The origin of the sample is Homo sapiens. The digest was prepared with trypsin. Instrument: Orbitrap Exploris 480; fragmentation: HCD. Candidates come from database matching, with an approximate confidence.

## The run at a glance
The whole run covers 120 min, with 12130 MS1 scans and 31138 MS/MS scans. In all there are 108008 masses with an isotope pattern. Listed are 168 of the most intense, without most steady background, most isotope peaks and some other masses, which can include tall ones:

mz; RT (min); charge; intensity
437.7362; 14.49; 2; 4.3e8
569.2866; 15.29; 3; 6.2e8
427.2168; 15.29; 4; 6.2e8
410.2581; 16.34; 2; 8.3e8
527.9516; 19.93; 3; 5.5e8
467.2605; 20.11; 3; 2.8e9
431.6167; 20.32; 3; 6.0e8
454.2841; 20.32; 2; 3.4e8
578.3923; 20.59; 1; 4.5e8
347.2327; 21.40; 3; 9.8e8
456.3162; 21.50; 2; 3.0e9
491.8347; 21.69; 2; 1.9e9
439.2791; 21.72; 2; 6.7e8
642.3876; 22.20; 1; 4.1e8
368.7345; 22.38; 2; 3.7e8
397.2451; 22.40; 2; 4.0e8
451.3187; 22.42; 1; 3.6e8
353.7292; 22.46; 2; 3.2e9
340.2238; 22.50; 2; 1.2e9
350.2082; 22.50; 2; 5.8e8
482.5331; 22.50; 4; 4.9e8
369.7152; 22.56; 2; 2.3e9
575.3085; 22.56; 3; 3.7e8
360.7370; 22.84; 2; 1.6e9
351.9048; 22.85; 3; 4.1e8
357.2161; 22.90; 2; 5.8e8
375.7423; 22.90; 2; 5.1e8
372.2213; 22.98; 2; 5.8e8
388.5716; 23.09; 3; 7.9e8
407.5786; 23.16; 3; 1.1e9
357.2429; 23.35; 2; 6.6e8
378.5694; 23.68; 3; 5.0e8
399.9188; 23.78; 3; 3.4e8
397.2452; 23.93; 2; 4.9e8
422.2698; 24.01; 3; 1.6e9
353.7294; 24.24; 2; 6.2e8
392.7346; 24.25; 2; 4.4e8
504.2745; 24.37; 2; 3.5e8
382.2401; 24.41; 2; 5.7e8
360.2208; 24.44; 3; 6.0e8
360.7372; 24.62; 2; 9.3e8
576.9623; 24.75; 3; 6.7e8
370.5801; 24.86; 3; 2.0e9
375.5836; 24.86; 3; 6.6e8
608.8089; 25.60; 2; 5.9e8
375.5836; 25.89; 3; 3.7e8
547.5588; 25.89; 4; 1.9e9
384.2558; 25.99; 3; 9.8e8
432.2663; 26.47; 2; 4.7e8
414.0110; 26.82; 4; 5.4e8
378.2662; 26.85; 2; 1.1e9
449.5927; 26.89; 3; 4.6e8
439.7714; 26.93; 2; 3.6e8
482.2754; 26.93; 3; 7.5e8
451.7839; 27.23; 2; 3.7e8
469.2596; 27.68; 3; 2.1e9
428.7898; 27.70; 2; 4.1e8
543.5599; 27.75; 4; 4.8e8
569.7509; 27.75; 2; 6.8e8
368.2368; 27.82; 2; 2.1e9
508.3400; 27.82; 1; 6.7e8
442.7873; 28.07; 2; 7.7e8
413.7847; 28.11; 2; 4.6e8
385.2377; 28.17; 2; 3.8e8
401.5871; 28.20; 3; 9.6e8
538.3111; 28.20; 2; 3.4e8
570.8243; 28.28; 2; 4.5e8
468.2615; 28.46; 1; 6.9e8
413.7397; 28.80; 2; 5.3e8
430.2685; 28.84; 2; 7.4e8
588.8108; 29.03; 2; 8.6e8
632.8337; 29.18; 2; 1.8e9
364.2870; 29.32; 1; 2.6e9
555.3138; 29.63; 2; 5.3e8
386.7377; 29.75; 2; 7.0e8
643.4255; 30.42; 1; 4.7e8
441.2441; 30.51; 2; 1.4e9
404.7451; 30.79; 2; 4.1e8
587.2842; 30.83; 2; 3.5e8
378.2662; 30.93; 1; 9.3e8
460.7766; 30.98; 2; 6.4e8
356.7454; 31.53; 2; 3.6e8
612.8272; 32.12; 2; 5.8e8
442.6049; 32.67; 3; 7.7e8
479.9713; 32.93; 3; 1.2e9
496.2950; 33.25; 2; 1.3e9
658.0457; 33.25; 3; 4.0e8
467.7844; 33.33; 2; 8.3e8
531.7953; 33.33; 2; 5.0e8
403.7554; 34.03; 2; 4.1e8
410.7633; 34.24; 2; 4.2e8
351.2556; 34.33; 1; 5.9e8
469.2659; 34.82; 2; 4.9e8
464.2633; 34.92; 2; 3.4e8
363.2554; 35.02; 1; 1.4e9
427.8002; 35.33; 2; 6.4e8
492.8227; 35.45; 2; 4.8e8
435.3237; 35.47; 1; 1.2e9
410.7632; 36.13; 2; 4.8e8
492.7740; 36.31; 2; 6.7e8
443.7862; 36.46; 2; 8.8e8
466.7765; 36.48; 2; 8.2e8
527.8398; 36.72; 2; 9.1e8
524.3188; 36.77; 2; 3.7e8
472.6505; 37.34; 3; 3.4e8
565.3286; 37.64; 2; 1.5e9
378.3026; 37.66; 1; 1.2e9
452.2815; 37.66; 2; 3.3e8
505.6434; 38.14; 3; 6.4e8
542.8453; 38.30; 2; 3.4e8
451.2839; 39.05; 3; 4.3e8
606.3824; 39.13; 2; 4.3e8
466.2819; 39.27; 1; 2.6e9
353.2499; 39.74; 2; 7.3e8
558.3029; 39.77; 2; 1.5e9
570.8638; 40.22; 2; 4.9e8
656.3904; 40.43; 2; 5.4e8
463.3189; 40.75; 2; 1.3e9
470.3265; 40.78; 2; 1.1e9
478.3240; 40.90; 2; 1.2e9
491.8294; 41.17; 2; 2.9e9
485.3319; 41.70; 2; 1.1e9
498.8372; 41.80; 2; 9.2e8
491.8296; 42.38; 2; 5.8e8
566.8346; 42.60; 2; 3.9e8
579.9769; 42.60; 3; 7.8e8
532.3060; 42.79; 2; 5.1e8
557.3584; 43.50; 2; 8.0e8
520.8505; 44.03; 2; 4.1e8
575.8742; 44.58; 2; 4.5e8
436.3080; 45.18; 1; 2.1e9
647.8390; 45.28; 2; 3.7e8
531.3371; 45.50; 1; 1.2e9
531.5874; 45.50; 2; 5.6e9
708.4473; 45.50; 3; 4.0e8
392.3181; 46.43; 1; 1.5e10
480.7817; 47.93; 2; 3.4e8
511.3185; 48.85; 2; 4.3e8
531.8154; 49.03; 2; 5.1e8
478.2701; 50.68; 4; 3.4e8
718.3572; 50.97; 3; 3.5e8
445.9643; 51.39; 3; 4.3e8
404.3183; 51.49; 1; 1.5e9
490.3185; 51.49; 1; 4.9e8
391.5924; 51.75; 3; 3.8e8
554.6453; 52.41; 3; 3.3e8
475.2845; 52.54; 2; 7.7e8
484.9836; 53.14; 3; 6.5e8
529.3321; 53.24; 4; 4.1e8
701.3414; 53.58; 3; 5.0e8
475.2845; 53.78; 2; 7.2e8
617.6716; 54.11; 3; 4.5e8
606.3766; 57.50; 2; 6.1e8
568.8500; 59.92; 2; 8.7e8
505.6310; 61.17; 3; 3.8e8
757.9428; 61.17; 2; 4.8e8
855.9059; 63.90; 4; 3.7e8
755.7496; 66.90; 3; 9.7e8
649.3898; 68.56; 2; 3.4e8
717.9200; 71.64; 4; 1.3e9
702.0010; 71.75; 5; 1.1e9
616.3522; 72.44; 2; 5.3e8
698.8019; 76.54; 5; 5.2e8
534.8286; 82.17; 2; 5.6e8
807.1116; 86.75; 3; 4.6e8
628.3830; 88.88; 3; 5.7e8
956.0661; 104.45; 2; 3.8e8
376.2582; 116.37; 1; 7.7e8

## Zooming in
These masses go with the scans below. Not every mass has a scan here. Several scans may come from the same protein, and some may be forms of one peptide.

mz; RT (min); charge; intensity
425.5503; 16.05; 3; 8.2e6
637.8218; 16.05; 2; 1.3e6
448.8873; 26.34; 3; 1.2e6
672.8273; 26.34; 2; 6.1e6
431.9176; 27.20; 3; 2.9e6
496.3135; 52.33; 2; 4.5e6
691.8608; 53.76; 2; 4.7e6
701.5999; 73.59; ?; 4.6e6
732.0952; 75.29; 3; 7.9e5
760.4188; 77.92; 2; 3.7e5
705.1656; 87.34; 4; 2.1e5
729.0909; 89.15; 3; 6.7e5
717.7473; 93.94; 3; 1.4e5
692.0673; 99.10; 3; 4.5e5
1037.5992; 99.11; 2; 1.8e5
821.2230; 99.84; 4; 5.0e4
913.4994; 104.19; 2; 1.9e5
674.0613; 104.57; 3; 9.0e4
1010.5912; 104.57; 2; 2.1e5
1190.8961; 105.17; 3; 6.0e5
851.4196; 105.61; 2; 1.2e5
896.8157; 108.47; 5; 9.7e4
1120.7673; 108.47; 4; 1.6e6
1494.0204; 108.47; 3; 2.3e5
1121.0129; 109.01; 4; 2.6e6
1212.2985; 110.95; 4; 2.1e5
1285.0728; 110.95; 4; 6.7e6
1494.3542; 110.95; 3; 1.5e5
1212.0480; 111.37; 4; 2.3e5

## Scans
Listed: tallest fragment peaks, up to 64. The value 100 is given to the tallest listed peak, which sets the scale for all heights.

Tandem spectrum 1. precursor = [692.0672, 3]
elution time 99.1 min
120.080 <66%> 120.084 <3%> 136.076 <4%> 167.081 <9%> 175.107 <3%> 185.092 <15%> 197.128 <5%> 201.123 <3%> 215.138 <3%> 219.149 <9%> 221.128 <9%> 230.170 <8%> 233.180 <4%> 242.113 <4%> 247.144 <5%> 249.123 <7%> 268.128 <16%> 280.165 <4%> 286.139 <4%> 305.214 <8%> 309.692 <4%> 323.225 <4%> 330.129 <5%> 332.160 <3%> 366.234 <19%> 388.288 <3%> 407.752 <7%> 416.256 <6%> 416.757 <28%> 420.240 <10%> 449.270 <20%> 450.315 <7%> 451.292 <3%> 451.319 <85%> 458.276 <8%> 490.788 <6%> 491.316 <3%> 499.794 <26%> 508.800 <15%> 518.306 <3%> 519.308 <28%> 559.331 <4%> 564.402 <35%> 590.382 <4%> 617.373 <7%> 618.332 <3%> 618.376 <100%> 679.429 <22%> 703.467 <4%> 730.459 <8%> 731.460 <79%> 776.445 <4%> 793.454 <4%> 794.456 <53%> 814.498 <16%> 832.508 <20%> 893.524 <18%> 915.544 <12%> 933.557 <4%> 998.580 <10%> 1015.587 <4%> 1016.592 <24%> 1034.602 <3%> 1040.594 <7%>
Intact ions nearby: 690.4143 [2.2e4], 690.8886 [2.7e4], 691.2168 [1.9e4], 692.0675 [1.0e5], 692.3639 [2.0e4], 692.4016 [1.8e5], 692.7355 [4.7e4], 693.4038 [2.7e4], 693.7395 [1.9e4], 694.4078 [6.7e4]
Leading candidate: (+304.21)-DVVLTTTFVDDIK(+304.21)
How sure: confident
Protein: Complement component C9 (C9, P02748)
Ion assignments: 120.08 (immonium F), 197.13 (internal LT-18), 215.14 (internal LT), 219.15 (internal FV-28), 221.13 (internal TF-28), 247.14 (internal FV), 249.12 (internal TF), 305.21 (cleaved tag), 330.13 (internal VDD), 420.24 (b1), 451.32 (y1), 491.32 (a2), 519.31 (b2), 564.40 (y2), 590.38 (a3), 618.38 (b3), 679.43 (y3), 703.47 (a4), 731.46 (b4), 776.45 (y4-18), 794.46 (y4), 814.50 (b5-18), 832.51 (b5), 893.52 (y5), 915.54 (b6-18), 933.56 (b6), 1016.59 (b7-18), 1034.60 (b7), 1040.59 (y6)

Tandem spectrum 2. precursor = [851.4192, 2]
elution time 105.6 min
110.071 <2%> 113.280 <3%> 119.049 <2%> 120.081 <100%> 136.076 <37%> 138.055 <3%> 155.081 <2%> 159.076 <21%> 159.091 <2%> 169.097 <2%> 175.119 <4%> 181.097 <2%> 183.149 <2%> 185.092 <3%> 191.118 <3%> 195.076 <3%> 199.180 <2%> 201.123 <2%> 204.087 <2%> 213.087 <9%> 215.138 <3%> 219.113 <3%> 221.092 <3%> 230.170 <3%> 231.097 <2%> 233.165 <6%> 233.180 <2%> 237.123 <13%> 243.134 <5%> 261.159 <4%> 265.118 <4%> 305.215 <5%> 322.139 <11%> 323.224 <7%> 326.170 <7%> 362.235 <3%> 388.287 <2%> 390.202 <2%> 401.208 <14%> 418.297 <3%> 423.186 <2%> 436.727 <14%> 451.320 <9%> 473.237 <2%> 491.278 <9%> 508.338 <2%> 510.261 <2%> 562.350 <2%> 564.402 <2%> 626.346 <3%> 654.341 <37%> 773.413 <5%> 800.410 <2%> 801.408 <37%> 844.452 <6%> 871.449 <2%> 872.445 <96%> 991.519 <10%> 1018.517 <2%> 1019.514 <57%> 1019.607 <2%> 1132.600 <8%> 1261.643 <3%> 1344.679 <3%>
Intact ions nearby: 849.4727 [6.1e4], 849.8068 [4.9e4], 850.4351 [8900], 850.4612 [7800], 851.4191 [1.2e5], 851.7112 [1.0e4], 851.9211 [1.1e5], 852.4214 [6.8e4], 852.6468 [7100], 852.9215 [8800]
Leading candidate: (+304.21)-GEYFAFLETYGT
How sure: confident
Protein: Complement component C9 (C9, P02748)
Ion assignments: 120.08 (immonium F), 136.08 (immonium Y), 159.08 (y2-18), 191.12 (internal FA-28), 213.09 (internal ET-18), 215.14 (internal LE-28), 219.11 (internal FA), 221.09 (internal YG), 231.10 (internal ET), 233.17 (internal FL-28), 237.12 (internal TY-28), 243.13 (internal LE), 261.16 (internal FL), 265.12 (internal TY), 305.22 (cleaved tag), 322.14 (y3-18), 362.24 (b1), 390.20 (internal FLE), 423.19 (y4-18), 491.28 (b2), 626.35 (a3), 654.34 (b3), 773.41 (a4), 801.41 (b4), 844.45 (a5), 872.45 (b5), 991.52 (a6), 1019.51 (b6), 1132.60 (b7), 1261.64 (b8), 1344.68 (b9-18)

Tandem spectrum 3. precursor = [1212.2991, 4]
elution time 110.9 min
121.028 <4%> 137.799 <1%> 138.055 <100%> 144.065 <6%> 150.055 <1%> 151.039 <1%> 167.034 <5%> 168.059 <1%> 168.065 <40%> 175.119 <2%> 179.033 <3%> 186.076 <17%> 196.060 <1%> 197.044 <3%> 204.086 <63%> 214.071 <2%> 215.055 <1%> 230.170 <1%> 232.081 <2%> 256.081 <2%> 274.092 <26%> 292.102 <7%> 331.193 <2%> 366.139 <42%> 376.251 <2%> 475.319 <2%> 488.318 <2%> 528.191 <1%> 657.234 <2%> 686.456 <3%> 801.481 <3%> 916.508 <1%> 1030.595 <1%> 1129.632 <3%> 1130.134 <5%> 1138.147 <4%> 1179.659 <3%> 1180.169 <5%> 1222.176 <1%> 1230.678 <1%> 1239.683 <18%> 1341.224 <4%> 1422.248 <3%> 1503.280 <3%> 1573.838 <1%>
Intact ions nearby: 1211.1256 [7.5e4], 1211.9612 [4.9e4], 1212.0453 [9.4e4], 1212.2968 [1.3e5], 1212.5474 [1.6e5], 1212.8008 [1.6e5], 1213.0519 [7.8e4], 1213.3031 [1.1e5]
Leading candidate: (+304.21)-AVN(+2569.90)ITSENLIDDVVSLIR at M+1
How sure: probable
Protein: Complement component C9 (C9, P02748)
Ion assignments: 138.06 (HexNAc fragment oxonium), 144.07 (HexNAc fragment oxonium), 168.07 (HexNAc-2H2O oxonium), 175.12 (y1), 186.08 (HexNAc-H2O oxonium), 204.09 (HexNAc oxonium), 274.09 (NeuAc-H2O oxonium), 292.10 (NeuAc oxonium), 366.14 (HexHexNAc oxonium), 376.25 (b1), 475.32 (b2), 488.32 (y4), 528.19 (Hex2HexNAc oxonium), 657.23 (HexHexNAcNeuAc oxonium), 686.46 (y6), 801.48 (y7), 916.51 (y8), 1138.15 (Y0^2), 1239.68 (y11-17), 1341.22 (Y2^2), 1422.25 (Y3^2), 1503.28 (Y4^2), 1573.84 (y14)

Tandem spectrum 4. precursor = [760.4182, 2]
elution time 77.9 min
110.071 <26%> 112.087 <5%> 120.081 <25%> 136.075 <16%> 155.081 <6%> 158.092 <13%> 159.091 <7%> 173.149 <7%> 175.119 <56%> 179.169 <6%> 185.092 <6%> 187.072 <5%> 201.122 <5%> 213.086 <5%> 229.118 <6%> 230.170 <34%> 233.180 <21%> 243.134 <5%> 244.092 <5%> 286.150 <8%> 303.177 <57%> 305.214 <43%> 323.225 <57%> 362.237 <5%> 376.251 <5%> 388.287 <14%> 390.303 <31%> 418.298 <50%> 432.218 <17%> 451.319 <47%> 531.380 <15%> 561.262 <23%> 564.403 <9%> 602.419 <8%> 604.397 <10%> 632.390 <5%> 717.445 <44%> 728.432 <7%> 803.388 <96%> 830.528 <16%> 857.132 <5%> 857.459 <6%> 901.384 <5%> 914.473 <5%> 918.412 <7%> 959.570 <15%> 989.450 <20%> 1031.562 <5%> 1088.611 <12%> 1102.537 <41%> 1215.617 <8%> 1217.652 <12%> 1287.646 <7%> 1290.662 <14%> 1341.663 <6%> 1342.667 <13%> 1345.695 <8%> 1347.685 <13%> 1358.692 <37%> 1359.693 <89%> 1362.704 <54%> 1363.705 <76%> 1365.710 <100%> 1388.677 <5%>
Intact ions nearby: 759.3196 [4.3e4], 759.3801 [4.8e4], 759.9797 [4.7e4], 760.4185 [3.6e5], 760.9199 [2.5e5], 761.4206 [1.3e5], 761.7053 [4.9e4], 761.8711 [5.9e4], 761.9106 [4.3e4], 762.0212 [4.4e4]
Leading candidate: (+304.21)-IIADLEEEQR
How sure: confident
Protein: Utrophin (UTRN, P46939)
Ion assignments: 112.09 (immonium R-17), 158.09 (y1-17), 175.12 (y1), 286.15 (y2-17), 303.18 (y2), 305.21 (cleaved tag), 390.30 (a1), 418.30 (b1), 432.22 (y3), 531.38 (b2), 561.26 (y4), 602.42 (b3), 717.45 (b4), 803.39 (y6), 830.53 (b5), 901.38 (y7-17), 918.41 (y7), 959.57 (b6), 989.45 (y8), 1088.61 (b7), 1102.54 (y9), 1217.65 (b8)

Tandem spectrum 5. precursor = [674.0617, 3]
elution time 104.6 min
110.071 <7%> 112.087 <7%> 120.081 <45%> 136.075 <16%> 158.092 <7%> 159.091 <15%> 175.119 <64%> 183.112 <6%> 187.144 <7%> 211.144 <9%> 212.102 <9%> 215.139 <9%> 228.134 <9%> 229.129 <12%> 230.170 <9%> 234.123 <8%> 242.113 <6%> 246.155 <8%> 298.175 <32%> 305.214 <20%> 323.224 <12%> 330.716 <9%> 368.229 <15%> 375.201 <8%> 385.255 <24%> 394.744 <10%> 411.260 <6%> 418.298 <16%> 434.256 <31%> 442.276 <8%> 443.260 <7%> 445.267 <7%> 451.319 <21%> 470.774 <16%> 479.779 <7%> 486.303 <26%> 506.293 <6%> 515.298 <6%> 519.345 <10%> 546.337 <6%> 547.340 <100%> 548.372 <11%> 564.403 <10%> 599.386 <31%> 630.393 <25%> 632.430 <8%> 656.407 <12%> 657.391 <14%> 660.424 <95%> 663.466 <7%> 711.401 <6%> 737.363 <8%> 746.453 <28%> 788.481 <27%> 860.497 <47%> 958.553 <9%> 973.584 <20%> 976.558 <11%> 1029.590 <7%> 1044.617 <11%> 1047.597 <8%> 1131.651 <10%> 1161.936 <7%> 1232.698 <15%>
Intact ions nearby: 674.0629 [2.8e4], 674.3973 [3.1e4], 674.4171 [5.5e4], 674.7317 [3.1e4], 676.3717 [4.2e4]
Leading candidate: (+304.21)-ELIQTSALNFLTPLR
How sure: confident
Protein: Endophilin-B1 (SH3GLB1, Q9Y371)
Ion assignments: 112.09 (immonium R-17), 120.08 (immonium F), 158.09 (y1-17), 175.12 (y1), 187.14 (internal LT-28), 211.14 (internal PL), 215.14 (internal LT), 228.13 (internal LN), 305.21 (cleaved tag), 368.23 (y3-17), 375.20 (internal LNF), 385.26 (y3), 434.26 (b1), 486.30 (y4), 519.35 (a2), 547.34 (b2), 599.39 (y5), 632.43 (a3), 660.42 (b3), 746.45 (y6), 788.48 (b4), 860.50 (y7), 958.55 (b6-18), 973.58 (y8), 976.56 (b6), 1029.59 (b7-18), 1044.62 (y9), 1047.60 (b7), 1131.65 (y10), 1232.70 (y11)

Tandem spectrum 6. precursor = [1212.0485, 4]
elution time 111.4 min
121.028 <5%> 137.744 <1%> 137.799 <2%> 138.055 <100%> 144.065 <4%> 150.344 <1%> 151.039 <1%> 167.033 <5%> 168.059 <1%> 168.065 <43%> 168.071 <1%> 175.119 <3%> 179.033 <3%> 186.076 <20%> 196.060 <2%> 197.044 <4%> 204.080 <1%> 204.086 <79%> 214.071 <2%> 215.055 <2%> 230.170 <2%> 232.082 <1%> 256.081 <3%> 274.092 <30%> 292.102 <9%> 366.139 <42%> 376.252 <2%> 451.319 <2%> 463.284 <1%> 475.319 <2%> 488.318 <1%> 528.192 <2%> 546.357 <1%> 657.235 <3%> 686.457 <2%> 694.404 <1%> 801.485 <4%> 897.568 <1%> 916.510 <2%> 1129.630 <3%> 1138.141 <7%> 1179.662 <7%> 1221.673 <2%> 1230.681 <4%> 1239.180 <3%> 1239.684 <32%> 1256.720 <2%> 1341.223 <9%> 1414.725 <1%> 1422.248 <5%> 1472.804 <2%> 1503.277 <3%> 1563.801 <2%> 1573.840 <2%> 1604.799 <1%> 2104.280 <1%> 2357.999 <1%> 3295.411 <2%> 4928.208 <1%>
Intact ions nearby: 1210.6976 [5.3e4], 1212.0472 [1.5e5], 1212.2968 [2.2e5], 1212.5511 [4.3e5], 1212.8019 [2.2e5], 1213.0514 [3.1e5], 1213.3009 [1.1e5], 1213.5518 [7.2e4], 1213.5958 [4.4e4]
Leading candidate: (+304.21)-AVN(+2569.90)ITSENLIDDVVSLIR
How sure: probable
Protein: Complement component C9 (C9, P02748)
Ion assignments: 138.06 (HexNAc fragment oxonium), 144.07 (HexNAc fragment oxonium), 168.07 (HexNAc-2H2O oxonium), 175.12 (y1), 186.08 (HexNAc-H2O oxonium), 204.09 (HexNAc oxonium), 274.09 (NeuAc-H2O oxonium), 292.10 (NeuAc oxonium), 366.14 (HexHexNAc oxonium), 376.25 (b1), 475.32 (b2), 488.32 (y4), 528.19 (Hex2HexNAc oxonium), 657.24 (HexHexNAcNeuAc oxonium), 686.46 (y6), 801.49 (y7), 916.51 (y8), 1138.14 (Y0^2), 1239.68 (y11-17), 1256.72 (y11), 1341.22 (Y2^2), 1422.25 (Y3^2), 1472.80 (y13), 1503.28 (Y4^2), 1573.84 (y14)

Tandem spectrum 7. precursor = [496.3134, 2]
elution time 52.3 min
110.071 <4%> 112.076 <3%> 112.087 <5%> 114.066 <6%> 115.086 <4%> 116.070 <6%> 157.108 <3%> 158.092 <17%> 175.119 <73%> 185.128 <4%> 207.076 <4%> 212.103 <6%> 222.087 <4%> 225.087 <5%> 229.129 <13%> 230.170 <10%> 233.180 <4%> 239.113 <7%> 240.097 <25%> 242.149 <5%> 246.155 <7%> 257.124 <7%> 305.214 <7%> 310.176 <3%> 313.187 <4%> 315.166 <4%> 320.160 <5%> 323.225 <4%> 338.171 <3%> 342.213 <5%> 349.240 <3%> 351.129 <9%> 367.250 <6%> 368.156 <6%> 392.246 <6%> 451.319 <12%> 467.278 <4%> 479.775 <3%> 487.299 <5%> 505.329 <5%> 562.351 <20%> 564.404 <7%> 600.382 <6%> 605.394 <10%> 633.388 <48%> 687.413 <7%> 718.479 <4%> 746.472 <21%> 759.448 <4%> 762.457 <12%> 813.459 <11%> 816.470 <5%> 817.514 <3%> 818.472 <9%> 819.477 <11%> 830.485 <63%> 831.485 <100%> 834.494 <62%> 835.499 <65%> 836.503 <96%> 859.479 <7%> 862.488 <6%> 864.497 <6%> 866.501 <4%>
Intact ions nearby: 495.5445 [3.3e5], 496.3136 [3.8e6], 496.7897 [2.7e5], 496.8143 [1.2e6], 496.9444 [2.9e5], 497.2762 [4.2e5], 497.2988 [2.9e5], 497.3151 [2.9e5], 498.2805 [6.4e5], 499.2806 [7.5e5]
Leading candidate: (+304.21)-SLGALAR
How sure: confident
Protein: Major facilitator superfamily domain-containing protein 10 (MFSD10, Q14728)
Ion assignments: 112.09 (immonium R-17), 157.11 (y1-18), 158.09 (y1-17), 175.12 (y1), 229.13 (y2-17), 242.15 (internal LGA), 246.16 (y2), 305.21 (cleaved tag), 313.19 (internal GALA), 342.21 (y3-17), 392.25 (b1), 487.30 (y5), 505.33 (b2), 562.35 (b3), 600.38 (y6), 605.39 (a4), 633.39 (b4), 718.48 (a5), 746.47 (b5), 817.51 (b6)

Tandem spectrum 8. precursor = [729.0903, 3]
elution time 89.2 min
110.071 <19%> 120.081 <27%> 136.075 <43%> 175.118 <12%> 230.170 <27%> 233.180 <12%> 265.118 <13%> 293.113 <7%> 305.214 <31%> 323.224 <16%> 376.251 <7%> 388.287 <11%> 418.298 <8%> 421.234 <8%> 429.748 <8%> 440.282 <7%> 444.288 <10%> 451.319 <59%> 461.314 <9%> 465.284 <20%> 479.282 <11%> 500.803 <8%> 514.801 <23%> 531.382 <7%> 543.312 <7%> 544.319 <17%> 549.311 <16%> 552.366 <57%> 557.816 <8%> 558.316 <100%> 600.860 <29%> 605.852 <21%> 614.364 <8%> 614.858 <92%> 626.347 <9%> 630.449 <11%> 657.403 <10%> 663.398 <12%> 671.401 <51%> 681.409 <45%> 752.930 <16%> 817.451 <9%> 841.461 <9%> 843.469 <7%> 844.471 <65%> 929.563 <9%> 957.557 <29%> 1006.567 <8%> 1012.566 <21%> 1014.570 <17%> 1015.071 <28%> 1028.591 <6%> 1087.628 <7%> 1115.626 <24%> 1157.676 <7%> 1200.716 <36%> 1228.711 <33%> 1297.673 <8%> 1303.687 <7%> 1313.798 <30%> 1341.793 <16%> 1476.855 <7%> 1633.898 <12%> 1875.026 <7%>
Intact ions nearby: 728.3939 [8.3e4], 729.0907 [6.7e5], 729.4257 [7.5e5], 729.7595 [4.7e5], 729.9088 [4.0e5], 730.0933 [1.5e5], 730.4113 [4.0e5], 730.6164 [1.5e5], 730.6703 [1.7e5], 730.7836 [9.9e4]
Leading candidate: (+304.21)-RPWNVASLIYETK(+304.21)
How sure: confident
Protein: Complement component C9 (C9, P02748)
Ion assignments: 136.08 (immonium Y), 265.12 (internal YE-28), 293.11 (internal YE), 305.21 (cleaved tag), 421.23 (b4-17^2), 429.75 (b4^2), 451.32 (y1), 461.31 (b1), 479.28 (b5^2), 514.80 (b6^2), 549.31 (b7-18^2), 552.37 (y2), 558.32 (b7^2), 605.85 (b8-18^2), 614.86 (b8^2), 663.40 (y3-18), 671.40 (b9^2), 681.41 (y3), 752.93 (b10^2), 817.45 (b11^2), 841.46 (b4-17), 844.47 (y4), 929.56 (a5), 957.56 (b5), 1028.59 (b6), 1087.63 (a7), 1115.63 (b7), 1157.68 (y7), 1200.72 (a8), 1228.71 (b8), 1313.80 (a9), 1341.79 (b9), 1633.90 (b11)

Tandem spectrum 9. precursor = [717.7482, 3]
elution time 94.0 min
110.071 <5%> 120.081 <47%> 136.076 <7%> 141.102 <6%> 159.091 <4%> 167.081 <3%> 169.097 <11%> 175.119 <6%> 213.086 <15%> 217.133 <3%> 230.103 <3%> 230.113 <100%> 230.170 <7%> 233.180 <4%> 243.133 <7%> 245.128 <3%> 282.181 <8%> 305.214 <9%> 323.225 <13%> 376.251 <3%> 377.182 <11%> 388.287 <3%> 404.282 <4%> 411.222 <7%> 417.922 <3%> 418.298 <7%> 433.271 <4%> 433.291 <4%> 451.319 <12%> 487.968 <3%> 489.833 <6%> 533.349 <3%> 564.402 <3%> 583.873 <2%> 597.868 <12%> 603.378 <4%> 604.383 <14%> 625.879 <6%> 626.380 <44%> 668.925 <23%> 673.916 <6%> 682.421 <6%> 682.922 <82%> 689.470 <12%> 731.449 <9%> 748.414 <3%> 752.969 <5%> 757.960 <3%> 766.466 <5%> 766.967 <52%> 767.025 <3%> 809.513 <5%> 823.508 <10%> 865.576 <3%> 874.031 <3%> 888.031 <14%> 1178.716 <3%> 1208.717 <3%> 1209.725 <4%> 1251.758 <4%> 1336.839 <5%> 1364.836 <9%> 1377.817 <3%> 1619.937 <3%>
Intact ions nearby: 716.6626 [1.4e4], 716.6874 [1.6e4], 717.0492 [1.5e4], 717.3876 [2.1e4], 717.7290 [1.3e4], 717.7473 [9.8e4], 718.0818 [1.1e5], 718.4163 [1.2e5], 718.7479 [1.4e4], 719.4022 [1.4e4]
Leading candidate: (+304.21)-QK(+304.21)ISEGLPALEFPN
How sure: confident
Protein: Complement component C9 (C9, P02748)
Ion assignments: 120.08 (immonium F), 141.10 (internal PA-28), 169.10 (internal PA), 213.09 (y2-17), 217.13 (internal FP-28), 230.11 (y2), 243.13 (internal LE), 245.13 (internal FP), 282.18 (internal LPA), 305.21 (cleaved tag), 377.18 (y3), 411.22 (internal PALE), 433.27 (b1), 433.29 (b2^2), 489.83 (b3^2), 533.35 (b4^2), 597.87 (b5^2), 626.38 (b6^2), 673.92 (b7-18^2), 682.92 (b7^2), 731.45 (b8^2), 757.96 (b9-18^2), 766.97 (b9^2), 823.51 (b10^2), 865.58 (b2), 888.03 (b11^2), 1251.76 (b6), 1336.84 (a7), 1364.84 (b7)

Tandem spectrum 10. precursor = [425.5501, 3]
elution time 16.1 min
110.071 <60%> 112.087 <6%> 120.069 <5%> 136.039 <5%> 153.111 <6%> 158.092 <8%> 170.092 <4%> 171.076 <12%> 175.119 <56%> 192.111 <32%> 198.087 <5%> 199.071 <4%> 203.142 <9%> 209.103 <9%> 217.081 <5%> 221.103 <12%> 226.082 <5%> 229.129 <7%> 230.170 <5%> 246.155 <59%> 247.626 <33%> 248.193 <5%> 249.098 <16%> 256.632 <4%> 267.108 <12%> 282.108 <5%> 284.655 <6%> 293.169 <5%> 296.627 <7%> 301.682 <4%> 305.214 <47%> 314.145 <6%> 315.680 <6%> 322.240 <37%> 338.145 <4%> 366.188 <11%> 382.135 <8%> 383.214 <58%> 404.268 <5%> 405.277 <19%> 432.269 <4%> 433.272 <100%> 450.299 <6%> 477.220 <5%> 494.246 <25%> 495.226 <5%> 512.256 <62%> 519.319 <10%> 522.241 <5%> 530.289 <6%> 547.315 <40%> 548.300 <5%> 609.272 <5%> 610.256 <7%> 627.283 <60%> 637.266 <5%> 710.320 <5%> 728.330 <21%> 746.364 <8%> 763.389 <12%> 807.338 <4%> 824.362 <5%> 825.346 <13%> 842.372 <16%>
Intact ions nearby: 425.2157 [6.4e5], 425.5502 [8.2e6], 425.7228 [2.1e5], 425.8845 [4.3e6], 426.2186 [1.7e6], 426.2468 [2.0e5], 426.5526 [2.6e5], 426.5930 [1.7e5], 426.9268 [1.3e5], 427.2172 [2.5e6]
Leading candidate: (+304.21)-QNTDEHAR
How sure: confident
Protein: Dolichyl-diphosphooligosaccharide--protein glycosyltransferase subunit STT3B (STT3B, Q8TCJ2)
Ion assignments: 110.07 (immonium H), 112.09 (immonium R-17), 158.09 (y1-17), 175.12 (y1), 192.11 (y3^2), 199.07 (internal TD-18), 209.10 (internal HA), 217.08 (internal TD), 229.13 (y2-17), 246.16 (y2), 247.63 (y4-18^2), 249.10 (internal EH-18), 256.63 (y4^2), 267.11 (internal EH), 305.21 (cleaved tag), 314.15 (y5^2), 338.15 (internal EHA), 366.19 (y3-17), 382.14 (internal DEH), 383.21 (y3), 405.28 (a1), 433.27 (b1), 494.25 (y4-18), 495.23 (y4-17), 512.26 (y4), 519.32 (a2), 530.29 (b2-17), 547.32 (b2), 609.27 (y5-18), 610.26 (y5-17), 627.28 (y5), 710.32 (y6-18), 728.33 (y6), 746.36 (b4-17), 763.39 (b4), 824.36 (y7-18), 825.35 (y7-17), 842.37 (y7)

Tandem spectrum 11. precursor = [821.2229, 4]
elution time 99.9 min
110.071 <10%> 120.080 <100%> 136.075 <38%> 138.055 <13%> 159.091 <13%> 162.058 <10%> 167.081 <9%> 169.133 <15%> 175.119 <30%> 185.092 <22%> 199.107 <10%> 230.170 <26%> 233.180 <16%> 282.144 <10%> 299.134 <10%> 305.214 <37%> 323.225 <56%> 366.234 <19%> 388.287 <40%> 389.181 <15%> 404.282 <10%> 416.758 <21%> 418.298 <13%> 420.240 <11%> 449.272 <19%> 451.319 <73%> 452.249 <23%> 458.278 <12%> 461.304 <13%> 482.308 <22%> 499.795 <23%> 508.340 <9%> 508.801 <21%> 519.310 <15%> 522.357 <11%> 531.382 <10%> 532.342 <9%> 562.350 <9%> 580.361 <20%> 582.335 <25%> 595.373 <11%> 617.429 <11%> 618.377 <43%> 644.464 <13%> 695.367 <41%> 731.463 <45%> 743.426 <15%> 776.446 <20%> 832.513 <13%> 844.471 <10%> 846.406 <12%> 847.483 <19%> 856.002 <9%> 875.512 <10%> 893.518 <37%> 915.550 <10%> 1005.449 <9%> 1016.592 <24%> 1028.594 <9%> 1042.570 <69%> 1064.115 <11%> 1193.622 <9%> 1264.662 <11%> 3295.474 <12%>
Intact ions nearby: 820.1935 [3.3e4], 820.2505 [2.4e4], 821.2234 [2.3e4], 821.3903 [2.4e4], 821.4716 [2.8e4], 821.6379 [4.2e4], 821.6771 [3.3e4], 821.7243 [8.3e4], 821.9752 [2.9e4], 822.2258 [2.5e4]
Compared with scan 1, the neutral mass is about 1207.68 Da heavier. The peaks in common include scan 1's b1, b2, b3, b4, b5 and y1.
Leading candidate: (+304.21)-DVVLTTTFVDDIK(+304.21)ALPTTYEK(+304.21)
How sure: confident
Protein: Complement component C9 (C9, P02748)
Ion assignments: 120.08 (immonium F), 136.08 (immonium Y), 305.21 (cleaved tag), 420.24 (b1), 451.32 (y1), 519.31 (b2), 562.35 (y2-18), 580.36 (y2), 617.43 (internal IK(+304.21)A), 618.38 (b3), 731.46 (b4), 743.43 (y3), 776.45 (internal DDIK(+304.21)), 832.51 (b5), 844.47 (y4), 915.55 (b6-18), 1016.59 (b7-18), 1028.59 (b13^2), 1042.57 (y6), 1064.12 (b14^2)

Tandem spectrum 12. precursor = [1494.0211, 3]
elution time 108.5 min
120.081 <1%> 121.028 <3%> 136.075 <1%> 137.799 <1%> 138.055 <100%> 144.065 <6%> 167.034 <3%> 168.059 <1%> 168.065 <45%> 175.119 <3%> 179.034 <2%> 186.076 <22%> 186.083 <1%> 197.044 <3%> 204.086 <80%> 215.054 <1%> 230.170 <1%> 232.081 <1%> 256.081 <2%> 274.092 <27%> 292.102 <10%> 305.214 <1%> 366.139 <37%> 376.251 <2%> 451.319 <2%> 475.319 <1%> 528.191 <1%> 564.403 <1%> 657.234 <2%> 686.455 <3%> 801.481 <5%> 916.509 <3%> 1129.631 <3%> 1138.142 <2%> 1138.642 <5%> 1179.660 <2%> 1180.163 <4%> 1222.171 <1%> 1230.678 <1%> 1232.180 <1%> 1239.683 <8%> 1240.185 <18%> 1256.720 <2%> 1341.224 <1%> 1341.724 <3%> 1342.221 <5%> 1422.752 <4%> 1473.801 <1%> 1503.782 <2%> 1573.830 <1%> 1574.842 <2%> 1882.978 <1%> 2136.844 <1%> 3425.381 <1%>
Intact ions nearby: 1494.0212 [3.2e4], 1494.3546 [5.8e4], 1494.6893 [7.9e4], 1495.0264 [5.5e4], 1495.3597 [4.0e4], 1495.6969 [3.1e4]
Leading candidate: (+304.21)-AVN(+2204.77)ITSENLIDDVVSLIR
How sure: probable
Protein: Complement component C9 (C9, P02748)
Ion assignments: 138.06 (HexNAc fragment oxonium), 144.07 (HexNAc fragment oxonium), 168.07 (HexNAc-2H2O oxonium), 175.12 (y1), 186.08 (HexNAc-H2O oxonium), 204.09 (HexNAc oxonium), 274.09 (NeuAc-H2O oxonium), 292.10 (NeuAc oxonium), 305.21 (cleaved tag), 366.14 (HexHexNAc oxonium), 376.25 (b1), 475.32 (b2), 528.19 (Hex2HexNAc oxonium), 657.23 (HexHexNAcNeuAc oxonium), 686.46 (y6), 801.48 (y7), 916.51 (y8), 1138.14 (Y0^2), 1138.64 (Y0^2 iso1), 1239.68 (y11-17), 1256.72 (y11), 1341.22 (Y2^2), 1341.72 (Y2^2 iso1), 1342.22 (Y2^2 iso2), 1573.83 (y14), 1574.84 (y14 iso1)

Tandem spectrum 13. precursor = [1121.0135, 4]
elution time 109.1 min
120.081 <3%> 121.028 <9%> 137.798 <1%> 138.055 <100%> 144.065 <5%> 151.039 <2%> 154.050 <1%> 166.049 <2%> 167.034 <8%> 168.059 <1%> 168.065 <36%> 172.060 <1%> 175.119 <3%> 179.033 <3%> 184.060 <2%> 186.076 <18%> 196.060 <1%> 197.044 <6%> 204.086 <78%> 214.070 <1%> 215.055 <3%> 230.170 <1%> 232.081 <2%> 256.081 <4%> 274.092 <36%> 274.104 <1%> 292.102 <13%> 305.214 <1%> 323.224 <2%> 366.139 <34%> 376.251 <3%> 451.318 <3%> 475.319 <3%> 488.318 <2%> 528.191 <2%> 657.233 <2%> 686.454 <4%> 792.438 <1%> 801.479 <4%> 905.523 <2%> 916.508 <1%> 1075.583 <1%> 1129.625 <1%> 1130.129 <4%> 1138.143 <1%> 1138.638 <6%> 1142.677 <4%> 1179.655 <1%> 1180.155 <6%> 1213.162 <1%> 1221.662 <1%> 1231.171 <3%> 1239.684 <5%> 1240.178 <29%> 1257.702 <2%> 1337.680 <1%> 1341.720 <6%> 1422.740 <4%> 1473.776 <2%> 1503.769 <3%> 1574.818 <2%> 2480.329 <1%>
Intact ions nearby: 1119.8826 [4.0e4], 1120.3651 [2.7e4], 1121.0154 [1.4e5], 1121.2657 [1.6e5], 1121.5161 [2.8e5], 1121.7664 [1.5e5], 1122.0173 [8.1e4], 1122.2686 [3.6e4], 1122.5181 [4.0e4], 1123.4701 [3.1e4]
Leading candidate: not identified

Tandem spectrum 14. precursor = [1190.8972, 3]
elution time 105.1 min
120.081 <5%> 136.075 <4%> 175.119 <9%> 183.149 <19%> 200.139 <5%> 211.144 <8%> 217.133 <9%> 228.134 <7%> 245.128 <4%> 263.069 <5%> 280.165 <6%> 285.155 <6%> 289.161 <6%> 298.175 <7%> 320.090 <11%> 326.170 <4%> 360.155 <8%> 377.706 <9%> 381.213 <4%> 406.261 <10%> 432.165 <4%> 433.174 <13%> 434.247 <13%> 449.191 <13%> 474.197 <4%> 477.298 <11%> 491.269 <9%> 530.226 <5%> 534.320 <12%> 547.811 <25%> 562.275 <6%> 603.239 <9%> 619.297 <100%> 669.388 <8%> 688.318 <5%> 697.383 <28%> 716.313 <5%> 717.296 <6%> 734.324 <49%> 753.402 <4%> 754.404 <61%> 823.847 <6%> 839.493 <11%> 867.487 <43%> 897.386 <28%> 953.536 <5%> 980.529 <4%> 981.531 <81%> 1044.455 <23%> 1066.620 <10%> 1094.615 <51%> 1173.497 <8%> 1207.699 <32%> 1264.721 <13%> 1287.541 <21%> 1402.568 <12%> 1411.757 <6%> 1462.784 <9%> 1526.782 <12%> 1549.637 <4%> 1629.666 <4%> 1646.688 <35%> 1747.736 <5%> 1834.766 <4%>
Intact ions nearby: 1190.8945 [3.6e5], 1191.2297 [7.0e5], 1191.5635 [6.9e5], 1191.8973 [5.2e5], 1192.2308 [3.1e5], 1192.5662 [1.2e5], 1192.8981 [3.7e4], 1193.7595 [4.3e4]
Leading candidate: (+304.21)-TAGYGINILGM(+15.99)DPLSTPFDNEFYN(+0.98)GLC(+57.02)NR
How sure: confident
Protein: Complement component C9 (C9, P02748)
Ion assignments: 120.08 (immonium F), 136.08 (immonium Y), 175.12 (y1), 183.15 (internal PL-28), 200.14 (internal IN-28), 211.14 (internal PL), 217.13 (internal PF-28), 228.13 (internal IN), 245.13 (internal PF), 263.07 (internal M(+15.99)D), 280.17 (internal PLS-18), 285.16 (internal GIN), 289.16 (y2), 298.18 (internal PLS), 320.09 (internal GM(+15.99)D), 326.17 (internal DPL), 360.16 (internal PFD), 406.26 (b1), 432.17 (y3-17), 433.17 (internal LGM(+15.99)D), 449.19 (y3), 474.20 (internal PFDN), 477.30 (b2), 534.32 (b3), 562.28 (y4), 603.24 (internal PFDNE), 619.30 (y5), 669.39 (a4), 697.38 (b4), 717.30 (y6-17), 734.32 (y6), 754.40 (b5), 823.85 (y13^2), 839.49 (a6), 867.49 (b6), 897.39 (y7), 953.54 (a7), 981.53 (b7), 1044.46 (y8), 1066.62 (a8), 1094.62 (b8), 1173.50 (y9), 1207.70 (b9), 1264.72 (b10), 1287.54 (y10), 1402.57 (y11), 1411.76 (b11), 1462.78 (b12-64), 1526.78 (b12), 1549.64 (y12), 1629.67 (y13-17), 1646.69 (y13), 1747.74 (y14), 1834.77 (y15)

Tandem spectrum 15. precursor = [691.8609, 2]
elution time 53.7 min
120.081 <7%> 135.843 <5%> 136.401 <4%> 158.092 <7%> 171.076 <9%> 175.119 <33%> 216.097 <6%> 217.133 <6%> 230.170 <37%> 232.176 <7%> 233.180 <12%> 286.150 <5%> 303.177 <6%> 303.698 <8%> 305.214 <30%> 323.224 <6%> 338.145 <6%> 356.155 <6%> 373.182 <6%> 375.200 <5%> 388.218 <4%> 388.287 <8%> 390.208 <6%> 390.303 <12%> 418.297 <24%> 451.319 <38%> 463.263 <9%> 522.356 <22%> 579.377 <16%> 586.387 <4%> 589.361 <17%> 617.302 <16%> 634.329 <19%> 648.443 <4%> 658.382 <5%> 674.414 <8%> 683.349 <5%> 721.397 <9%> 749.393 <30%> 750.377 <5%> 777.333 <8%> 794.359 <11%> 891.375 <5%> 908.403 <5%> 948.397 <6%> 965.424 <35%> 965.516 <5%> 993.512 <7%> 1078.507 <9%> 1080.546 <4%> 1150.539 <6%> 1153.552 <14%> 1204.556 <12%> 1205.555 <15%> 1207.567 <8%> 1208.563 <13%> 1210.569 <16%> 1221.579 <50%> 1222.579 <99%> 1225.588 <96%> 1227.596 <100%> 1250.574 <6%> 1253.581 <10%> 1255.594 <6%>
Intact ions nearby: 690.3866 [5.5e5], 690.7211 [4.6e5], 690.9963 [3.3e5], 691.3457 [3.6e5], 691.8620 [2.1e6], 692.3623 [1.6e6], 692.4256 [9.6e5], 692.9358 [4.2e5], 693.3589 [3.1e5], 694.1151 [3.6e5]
Leading candidate: (+304.21)-IGNC(+57.02)PFSQR
How sure: confident
Protein: Chloride intracellular channel protein 1 (CLIC1, O00299) (or a close relative)
Ion assignments: 120.08 (immonium F), 158.09 (y1-17), 175.12 (y1), 286.15 (y2-17), 303.18 (y2), 305.21 (cleaved tag), 373.18 (y3-17), 390.21 (y3), 390.30 (a1), 418.30 (b1), 589.36 (b3), 617.30 (y5-17), 634.33 (y5), 683.35 (p-17^2), 721.40 (a4), 749.39 (b4), 777.33 (y6-17), 794.36 (y6), 891.38 (y7-17), 908.40 (y7), 948.40 (y8-17), 965.42 (y8), 965.52 (a6), 993.51 (b6), 1080.55 (b7)

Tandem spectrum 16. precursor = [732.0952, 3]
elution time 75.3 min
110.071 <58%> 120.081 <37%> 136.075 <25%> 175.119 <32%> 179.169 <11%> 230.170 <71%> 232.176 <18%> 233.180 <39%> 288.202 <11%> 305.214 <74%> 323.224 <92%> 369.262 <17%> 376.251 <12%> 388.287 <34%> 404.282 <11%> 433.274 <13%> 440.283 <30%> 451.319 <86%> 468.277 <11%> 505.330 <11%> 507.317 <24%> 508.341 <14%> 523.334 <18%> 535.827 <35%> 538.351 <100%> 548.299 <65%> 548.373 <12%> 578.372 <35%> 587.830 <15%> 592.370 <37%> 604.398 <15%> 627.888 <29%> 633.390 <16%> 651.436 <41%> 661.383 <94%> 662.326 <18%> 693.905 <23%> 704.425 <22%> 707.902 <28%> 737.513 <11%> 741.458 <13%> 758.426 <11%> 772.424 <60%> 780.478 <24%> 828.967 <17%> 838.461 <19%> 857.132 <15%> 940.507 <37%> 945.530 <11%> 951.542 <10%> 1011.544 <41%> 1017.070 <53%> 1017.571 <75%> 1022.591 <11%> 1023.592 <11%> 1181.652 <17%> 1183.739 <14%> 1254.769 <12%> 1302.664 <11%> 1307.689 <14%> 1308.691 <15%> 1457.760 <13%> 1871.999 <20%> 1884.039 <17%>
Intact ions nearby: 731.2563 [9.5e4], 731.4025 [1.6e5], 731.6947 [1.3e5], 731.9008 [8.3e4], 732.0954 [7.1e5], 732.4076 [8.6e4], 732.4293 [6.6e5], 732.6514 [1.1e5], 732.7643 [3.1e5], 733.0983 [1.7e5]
Leading candidate: (+304.21)-K(+304.21)FEGIAC(+57.02)EISK(+304.21)
How sure: confident
Protein: Complement component C9 (C9, P02748)
Ion assignments: 120.08 (immonium F), 305.21 (cleaved tag), 369.26 (b1^2), 451.32 (y1), 507.32 (b3^2), 535.83 (b4^2), 538.35 (y2), 592.37 (b5^2), 627.89 (b6^2), 651.44 (y3), 707.90 (b7^2), 737.51 (b1), 772.42 (b8^2), 780.48 (y4), 828.97 (b9^2), 940.51 (y5), 1011.54 (y6), 1181.65 (y8), 1183.74 (b5), 1254.77 (b6), 1457.76 (y10)

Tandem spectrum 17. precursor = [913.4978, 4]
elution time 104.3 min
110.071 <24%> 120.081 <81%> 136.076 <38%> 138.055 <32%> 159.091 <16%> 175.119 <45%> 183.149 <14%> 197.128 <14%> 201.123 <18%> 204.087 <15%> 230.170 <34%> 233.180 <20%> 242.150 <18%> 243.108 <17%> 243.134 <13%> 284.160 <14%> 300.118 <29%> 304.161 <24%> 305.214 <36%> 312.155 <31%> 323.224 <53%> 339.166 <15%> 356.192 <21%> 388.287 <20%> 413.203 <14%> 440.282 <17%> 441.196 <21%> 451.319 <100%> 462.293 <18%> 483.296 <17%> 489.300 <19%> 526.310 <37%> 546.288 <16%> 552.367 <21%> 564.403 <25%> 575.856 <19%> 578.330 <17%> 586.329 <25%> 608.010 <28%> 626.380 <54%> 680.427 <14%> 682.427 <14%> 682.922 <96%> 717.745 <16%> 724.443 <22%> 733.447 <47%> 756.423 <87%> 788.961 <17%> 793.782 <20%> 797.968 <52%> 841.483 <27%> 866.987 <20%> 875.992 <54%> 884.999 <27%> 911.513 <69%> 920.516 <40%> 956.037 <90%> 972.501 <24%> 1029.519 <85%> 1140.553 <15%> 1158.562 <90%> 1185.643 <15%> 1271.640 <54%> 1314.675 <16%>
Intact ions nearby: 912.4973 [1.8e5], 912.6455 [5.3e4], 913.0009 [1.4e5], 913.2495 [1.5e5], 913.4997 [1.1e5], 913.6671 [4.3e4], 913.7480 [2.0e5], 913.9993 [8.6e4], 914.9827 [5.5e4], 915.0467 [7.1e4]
Leading candidate: (+304.21)-K(+304.21)ADLNTITESSAALQNLIEGSEPILEER at M+1
How sure: probable
Protein: Utrophin (UTRN, P46939)
Ion assignments: 175.12 (y1), 242.15 (internal LQ), 243.11 (internal QN), 243.13 (internal IE), 304.16 (y2), 305.21 (cleaved tag), 356.19 (internal LQN), 462.29 (b3^2), 546.29 (y4), 575.86 (b5^2), 626.38 (b6^2), 682.92 (b7^2), 724.44 (b8-18^2), 733.45 (b8^2), 756.42 (y6), 788.96 (b9-18^2), 797.97 (b9^2), 841.48 (b10^2), 875.99 (b11-18^2), 885.00 (b11^2), 911.51 (b12-18^2), 920.52 (b12^2), 956.04 (b13^2), 972.50 (y8), 1029.52 (y9), 1140.55 (y10-18), 1158.56 (y10), 1271.64 (y11)

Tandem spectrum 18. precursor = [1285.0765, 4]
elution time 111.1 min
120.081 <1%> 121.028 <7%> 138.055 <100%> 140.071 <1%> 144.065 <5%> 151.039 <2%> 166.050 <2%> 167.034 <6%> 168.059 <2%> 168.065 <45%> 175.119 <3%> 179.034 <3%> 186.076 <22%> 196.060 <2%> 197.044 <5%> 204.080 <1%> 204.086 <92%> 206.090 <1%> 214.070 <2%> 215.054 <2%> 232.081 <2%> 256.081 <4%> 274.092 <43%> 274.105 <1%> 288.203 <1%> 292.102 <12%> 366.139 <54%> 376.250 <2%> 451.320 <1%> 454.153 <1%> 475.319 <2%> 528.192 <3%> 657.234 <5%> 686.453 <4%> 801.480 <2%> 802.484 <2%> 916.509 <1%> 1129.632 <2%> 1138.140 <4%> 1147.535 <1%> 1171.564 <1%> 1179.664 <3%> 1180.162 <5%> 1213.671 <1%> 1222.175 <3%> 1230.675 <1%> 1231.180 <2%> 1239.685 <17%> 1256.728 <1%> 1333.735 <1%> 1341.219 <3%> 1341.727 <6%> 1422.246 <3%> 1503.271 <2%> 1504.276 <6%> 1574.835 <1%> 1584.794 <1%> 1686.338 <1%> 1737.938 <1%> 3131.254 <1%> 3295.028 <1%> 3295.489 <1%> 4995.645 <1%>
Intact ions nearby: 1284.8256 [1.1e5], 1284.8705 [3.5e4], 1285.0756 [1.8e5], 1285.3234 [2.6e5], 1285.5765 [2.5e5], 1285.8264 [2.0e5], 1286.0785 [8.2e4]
Leading candidate: (+304.21)-AVN(+2861.00)ITSENLIDDVVSLIR at M+1
How sure: probable
Protein: Complement component C9 (C9, P02748)
Ion assignments: 138.06 (HexNAc fragment oxonium), 144.07 (HexNAc fragment oxonium), 168.07 (HexNAc-2H2O oxonium), 175.12 (y1), 186.08 (HexNAc-H2O oxonium), 204.09 (HexNAc oxonium), 274.09 (NeuAc-H2O oxonium), 288.20 (y2), 292.10 (NeuAc oxonium), 366.14 (HexHexNAc oxonium), 376.25 (b1), 475.32 (b2), 528.19 (Hex2HexNAc oxonium), 657.23 (HexHexNAcNeuAc oxonium), 686.45 (y6), 801.48 (y7), 802.48 (y7 iso1), 916.51 (y8), 1138.14 (Y0^2), 1239.69 (y11-17), 1256.73 (y11), 1341.22 (Y2^2), 1341.73 (Y2^2 iso1), 1422.25 (Y3^2), 1503.27 (Y4^2)

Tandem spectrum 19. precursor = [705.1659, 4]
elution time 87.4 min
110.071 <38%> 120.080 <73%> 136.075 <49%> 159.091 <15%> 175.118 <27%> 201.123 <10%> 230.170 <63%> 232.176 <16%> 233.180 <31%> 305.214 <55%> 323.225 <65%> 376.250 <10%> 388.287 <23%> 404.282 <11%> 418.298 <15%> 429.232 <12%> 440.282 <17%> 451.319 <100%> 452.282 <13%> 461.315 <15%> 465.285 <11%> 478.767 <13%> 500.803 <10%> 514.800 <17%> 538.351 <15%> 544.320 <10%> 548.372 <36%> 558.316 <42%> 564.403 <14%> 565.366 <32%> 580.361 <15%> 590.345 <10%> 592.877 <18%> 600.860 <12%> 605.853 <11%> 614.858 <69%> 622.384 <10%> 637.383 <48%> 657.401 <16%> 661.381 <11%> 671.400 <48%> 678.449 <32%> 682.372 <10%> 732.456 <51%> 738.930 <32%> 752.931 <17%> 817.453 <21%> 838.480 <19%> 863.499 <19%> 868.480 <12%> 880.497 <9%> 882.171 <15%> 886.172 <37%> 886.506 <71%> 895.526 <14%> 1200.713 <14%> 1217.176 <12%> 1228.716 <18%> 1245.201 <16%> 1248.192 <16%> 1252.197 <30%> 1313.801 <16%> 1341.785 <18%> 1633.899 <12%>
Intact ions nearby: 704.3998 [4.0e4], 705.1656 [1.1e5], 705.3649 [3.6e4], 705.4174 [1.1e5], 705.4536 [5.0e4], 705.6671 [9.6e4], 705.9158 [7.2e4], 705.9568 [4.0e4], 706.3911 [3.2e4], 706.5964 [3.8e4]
Leading candidate: no confident match

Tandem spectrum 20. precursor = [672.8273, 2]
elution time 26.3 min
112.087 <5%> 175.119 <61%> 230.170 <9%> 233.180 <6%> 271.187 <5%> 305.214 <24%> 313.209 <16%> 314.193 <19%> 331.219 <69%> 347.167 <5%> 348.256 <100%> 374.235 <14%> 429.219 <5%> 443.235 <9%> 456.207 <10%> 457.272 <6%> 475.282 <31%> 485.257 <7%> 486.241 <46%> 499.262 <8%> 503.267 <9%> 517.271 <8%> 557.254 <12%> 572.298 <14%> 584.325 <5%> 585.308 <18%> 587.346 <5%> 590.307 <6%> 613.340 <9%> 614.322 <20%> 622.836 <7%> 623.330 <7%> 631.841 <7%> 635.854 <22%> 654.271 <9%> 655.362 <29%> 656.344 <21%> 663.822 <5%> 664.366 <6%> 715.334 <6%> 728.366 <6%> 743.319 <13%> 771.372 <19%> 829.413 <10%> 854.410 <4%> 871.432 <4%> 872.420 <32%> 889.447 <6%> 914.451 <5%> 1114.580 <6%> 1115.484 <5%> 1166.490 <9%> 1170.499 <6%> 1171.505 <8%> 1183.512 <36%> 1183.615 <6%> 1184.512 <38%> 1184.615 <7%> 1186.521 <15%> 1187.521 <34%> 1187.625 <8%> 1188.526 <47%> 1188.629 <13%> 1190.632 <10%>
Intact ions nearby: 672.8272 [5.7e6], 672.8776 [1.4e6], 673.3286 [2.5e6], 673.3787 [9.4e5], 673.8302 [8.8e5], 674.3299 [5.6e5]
Leading candidate: (+304.21)-C(+47.98)TDAVGDRR
How sure: probable
Protein: Complement component C9 (C9, P02748)
Ion assignments: 112.09 (immonium R-17), 175.12 (y1), 305.21 (cleaved tag), 313.21 (y2-18), 314.19 (y2-17), 331.22 (y2), 429.22 (y3-17), 456.21 (b1), 485.26 (y4-18), 486.24 (y4-17), 503.27 (y4), 557.25 (b2), 584.33 (y5-18), 585.31 (y5-17), 654.27 (b3-18), 655.36 (y6-18), 656.34 (y6-17), 663.82 (p-18^2), 743.32 (b4), 771.37 (y7-17), 871.43 (y8-18), 872.42 (y8-17), 889.45 (y8)

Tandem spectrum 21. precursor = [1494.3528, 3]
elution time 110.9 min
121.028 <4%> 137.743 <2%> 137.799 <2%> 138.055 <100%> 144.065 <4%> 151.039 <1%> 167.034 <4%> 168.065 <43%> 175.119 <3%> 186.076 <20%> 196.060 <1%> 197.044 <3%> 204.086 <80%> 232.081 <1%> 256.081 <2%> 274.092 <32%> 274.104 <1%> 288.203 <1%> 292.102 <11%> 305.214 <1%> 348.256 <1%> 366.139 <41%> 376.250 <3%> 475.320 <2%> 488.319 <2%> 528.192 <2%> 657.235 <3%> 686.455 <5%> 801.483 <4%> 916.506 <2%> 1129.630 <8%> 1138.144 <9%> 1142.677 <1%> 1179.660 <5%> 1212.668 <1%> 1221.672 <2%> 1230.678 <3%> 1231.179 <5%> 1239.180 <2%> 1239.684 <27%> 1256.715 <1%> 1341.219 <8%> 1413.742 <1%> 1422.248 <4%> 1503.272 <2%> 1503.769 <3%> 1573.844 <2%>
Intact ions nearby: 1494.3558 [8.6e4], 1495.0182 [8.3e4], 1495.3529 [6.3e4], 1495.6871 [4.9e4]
Leading candidate: (+304.21)-AVN(+2204.77)ITSENLIDDVVSLIR at M+1
How sure: probable
Protein: Complement component C9 (C9, P02748)
Ion assignments: 138.06 (HexNAc fragment oxonium), 144.07 (HexNAc fragment oxonium), 168.07 (HexNAc-2H2O oxonium), 175.12 (y1), 186.08 (HexNAc-H2O oxonium), 204.09 (HexNAc oxonium), 274.09 (NeuAc-H2O oxonium), 288.20 (y2), 292.10 (NeuAc oxonium), 305.21 (cleaved tag), 348.26 (a1), 366.14 (HexHexNAc oxonium), 376.25 (b1), 475.32 (b2), 488.32 (y4), 528.19 (Hex2HexNAc oxonium), 657.24 (HexHexNAcNeuAc oxonium), 686.46 (y6), 801.48 (y7), 916.51 (y8), 1138.14 (Y0^2), 1142.68 (y10), 1239.68 (y11-17), 1256.72 (y11), 1341.22 (Y2^2), 1422.25 (Y3^2), 1503.27 (Y4^2), 1503.77 (Y4^2 iso1), 1573.84 (y14)

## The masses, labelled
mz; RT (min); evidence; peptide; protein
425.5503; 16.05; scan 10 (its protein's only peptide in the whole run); (+304.21)-QNTDEHAR; STT3B (rests on one peptide)
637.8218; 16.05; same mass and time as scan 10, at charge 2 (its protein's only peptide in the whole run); (+304.21)-QNTDEHAR; STT3B (rests on one peptide)
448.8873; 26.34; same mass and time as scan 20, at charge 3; (+304.21)-C(+47.98)TDAVGDRR; C9
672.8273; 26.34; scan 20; (+304.21)-C(+47.98)TDAVGDRR; C9
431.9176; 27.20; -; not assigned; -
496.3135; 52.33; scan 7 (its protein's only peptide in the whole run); (+304.21)-SLGALAR; MFSD10 (rests on one peptide)
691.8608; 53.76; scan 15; (+304.21)-IGNC(+57.02)PFSQR; CLIC1 (or a close relative)
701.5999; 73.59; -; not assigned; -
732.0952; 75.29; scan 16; (+304.21)-K(+304.21)FEGIAC(+57.02)EISK(+304.21); C9
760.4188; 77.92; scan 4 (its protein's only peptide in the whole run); (+304.21)-IIADLEEEQR; UTRN (rests on one peptide)
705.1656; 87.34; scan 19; not assigned; -
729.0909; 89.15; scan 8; (+304.21)-RPWNVASLIYETK(+304.21); C9
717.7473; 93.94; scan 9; (+304.21)-QK(+304.21)ISEGLPALEFPN; C9
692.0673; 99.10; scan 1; (+304.21)-DVVLTTTFVDDIK(+304.21); C9
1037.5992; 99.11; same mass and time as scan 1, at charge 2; (+304.21)-DVVLTTTFVDDIK(+304.21); C9
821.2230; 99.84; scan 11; (+304.21)-DVVLTTTFVDDIK(+304.21)ALPTTYEK(+304.21); C9
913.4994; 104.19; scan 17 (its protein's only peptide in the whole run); (+304.21)-K(+304.21)ADLNTITESSAALQNLIEGSEPILEER at M+1; UTRN (rests on one peptide)
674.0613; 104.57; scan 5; (+304.21)-ELIQTSALNFLTPLR; SH3GLB1
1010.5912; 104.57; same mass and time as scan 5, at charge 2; (+304.21)-ELIQTSALNFLTPLR; SH3GLB1
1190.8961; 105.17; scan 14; (+304.21)-TAGYGINILGM(+15.99)DPLSTPFDNEFYN(+0.98)GLC(+57.02)NR; C9
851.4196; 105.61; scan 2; (+304.21)-GEYFAFLETYGT; C9
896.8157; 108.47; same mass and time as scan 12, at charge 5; (+304.21)-AVN(+2204.77)ITSENLIDDVVSLIR; C9
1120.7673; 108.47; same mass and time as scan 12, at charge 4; (+304.21)-AVN(+2204.77)ITSENLIDDVVSLIR; C9
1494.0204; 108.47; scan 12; (+304.21)-AVN(+2204.77)ITSENLIDDVVSLIR; C9
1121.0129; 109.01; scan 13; not assigned; -
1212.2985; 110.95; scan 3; (+304.21)-AVN(+2569.90)ITSENLIDDVVSLIR at M+1; C9
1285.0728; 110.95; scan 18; (+304.21)-AVN(+2861.00)ITSENLIDDVVSLIR at M+1; C9
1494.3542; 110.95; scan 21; (+304.21)-AVN(+2204.77)ITSENLIDDVVSLIR at M+1; C9
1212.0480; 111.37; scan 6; (+304.21)-AVN(+2569.90)ITSENLIDDVVSLIR; C9

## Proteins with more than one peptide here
- Scans 1, 2, 3, 6, 8, 9, 11, 12, 14, 16, 18, 20 and 21: 9 peptides of Complement component C9 (C9, P02748). These scans cover residues 78-86, 155-183, 195-207, 312-344, 413-430 and 533-557 of its 559 residues.
- Scans 4 and 17: 2 peptides of Utrophin (UTRN, P46939). These scans cover residues 1598-1625 and 3266-3275 of its 3433 residues.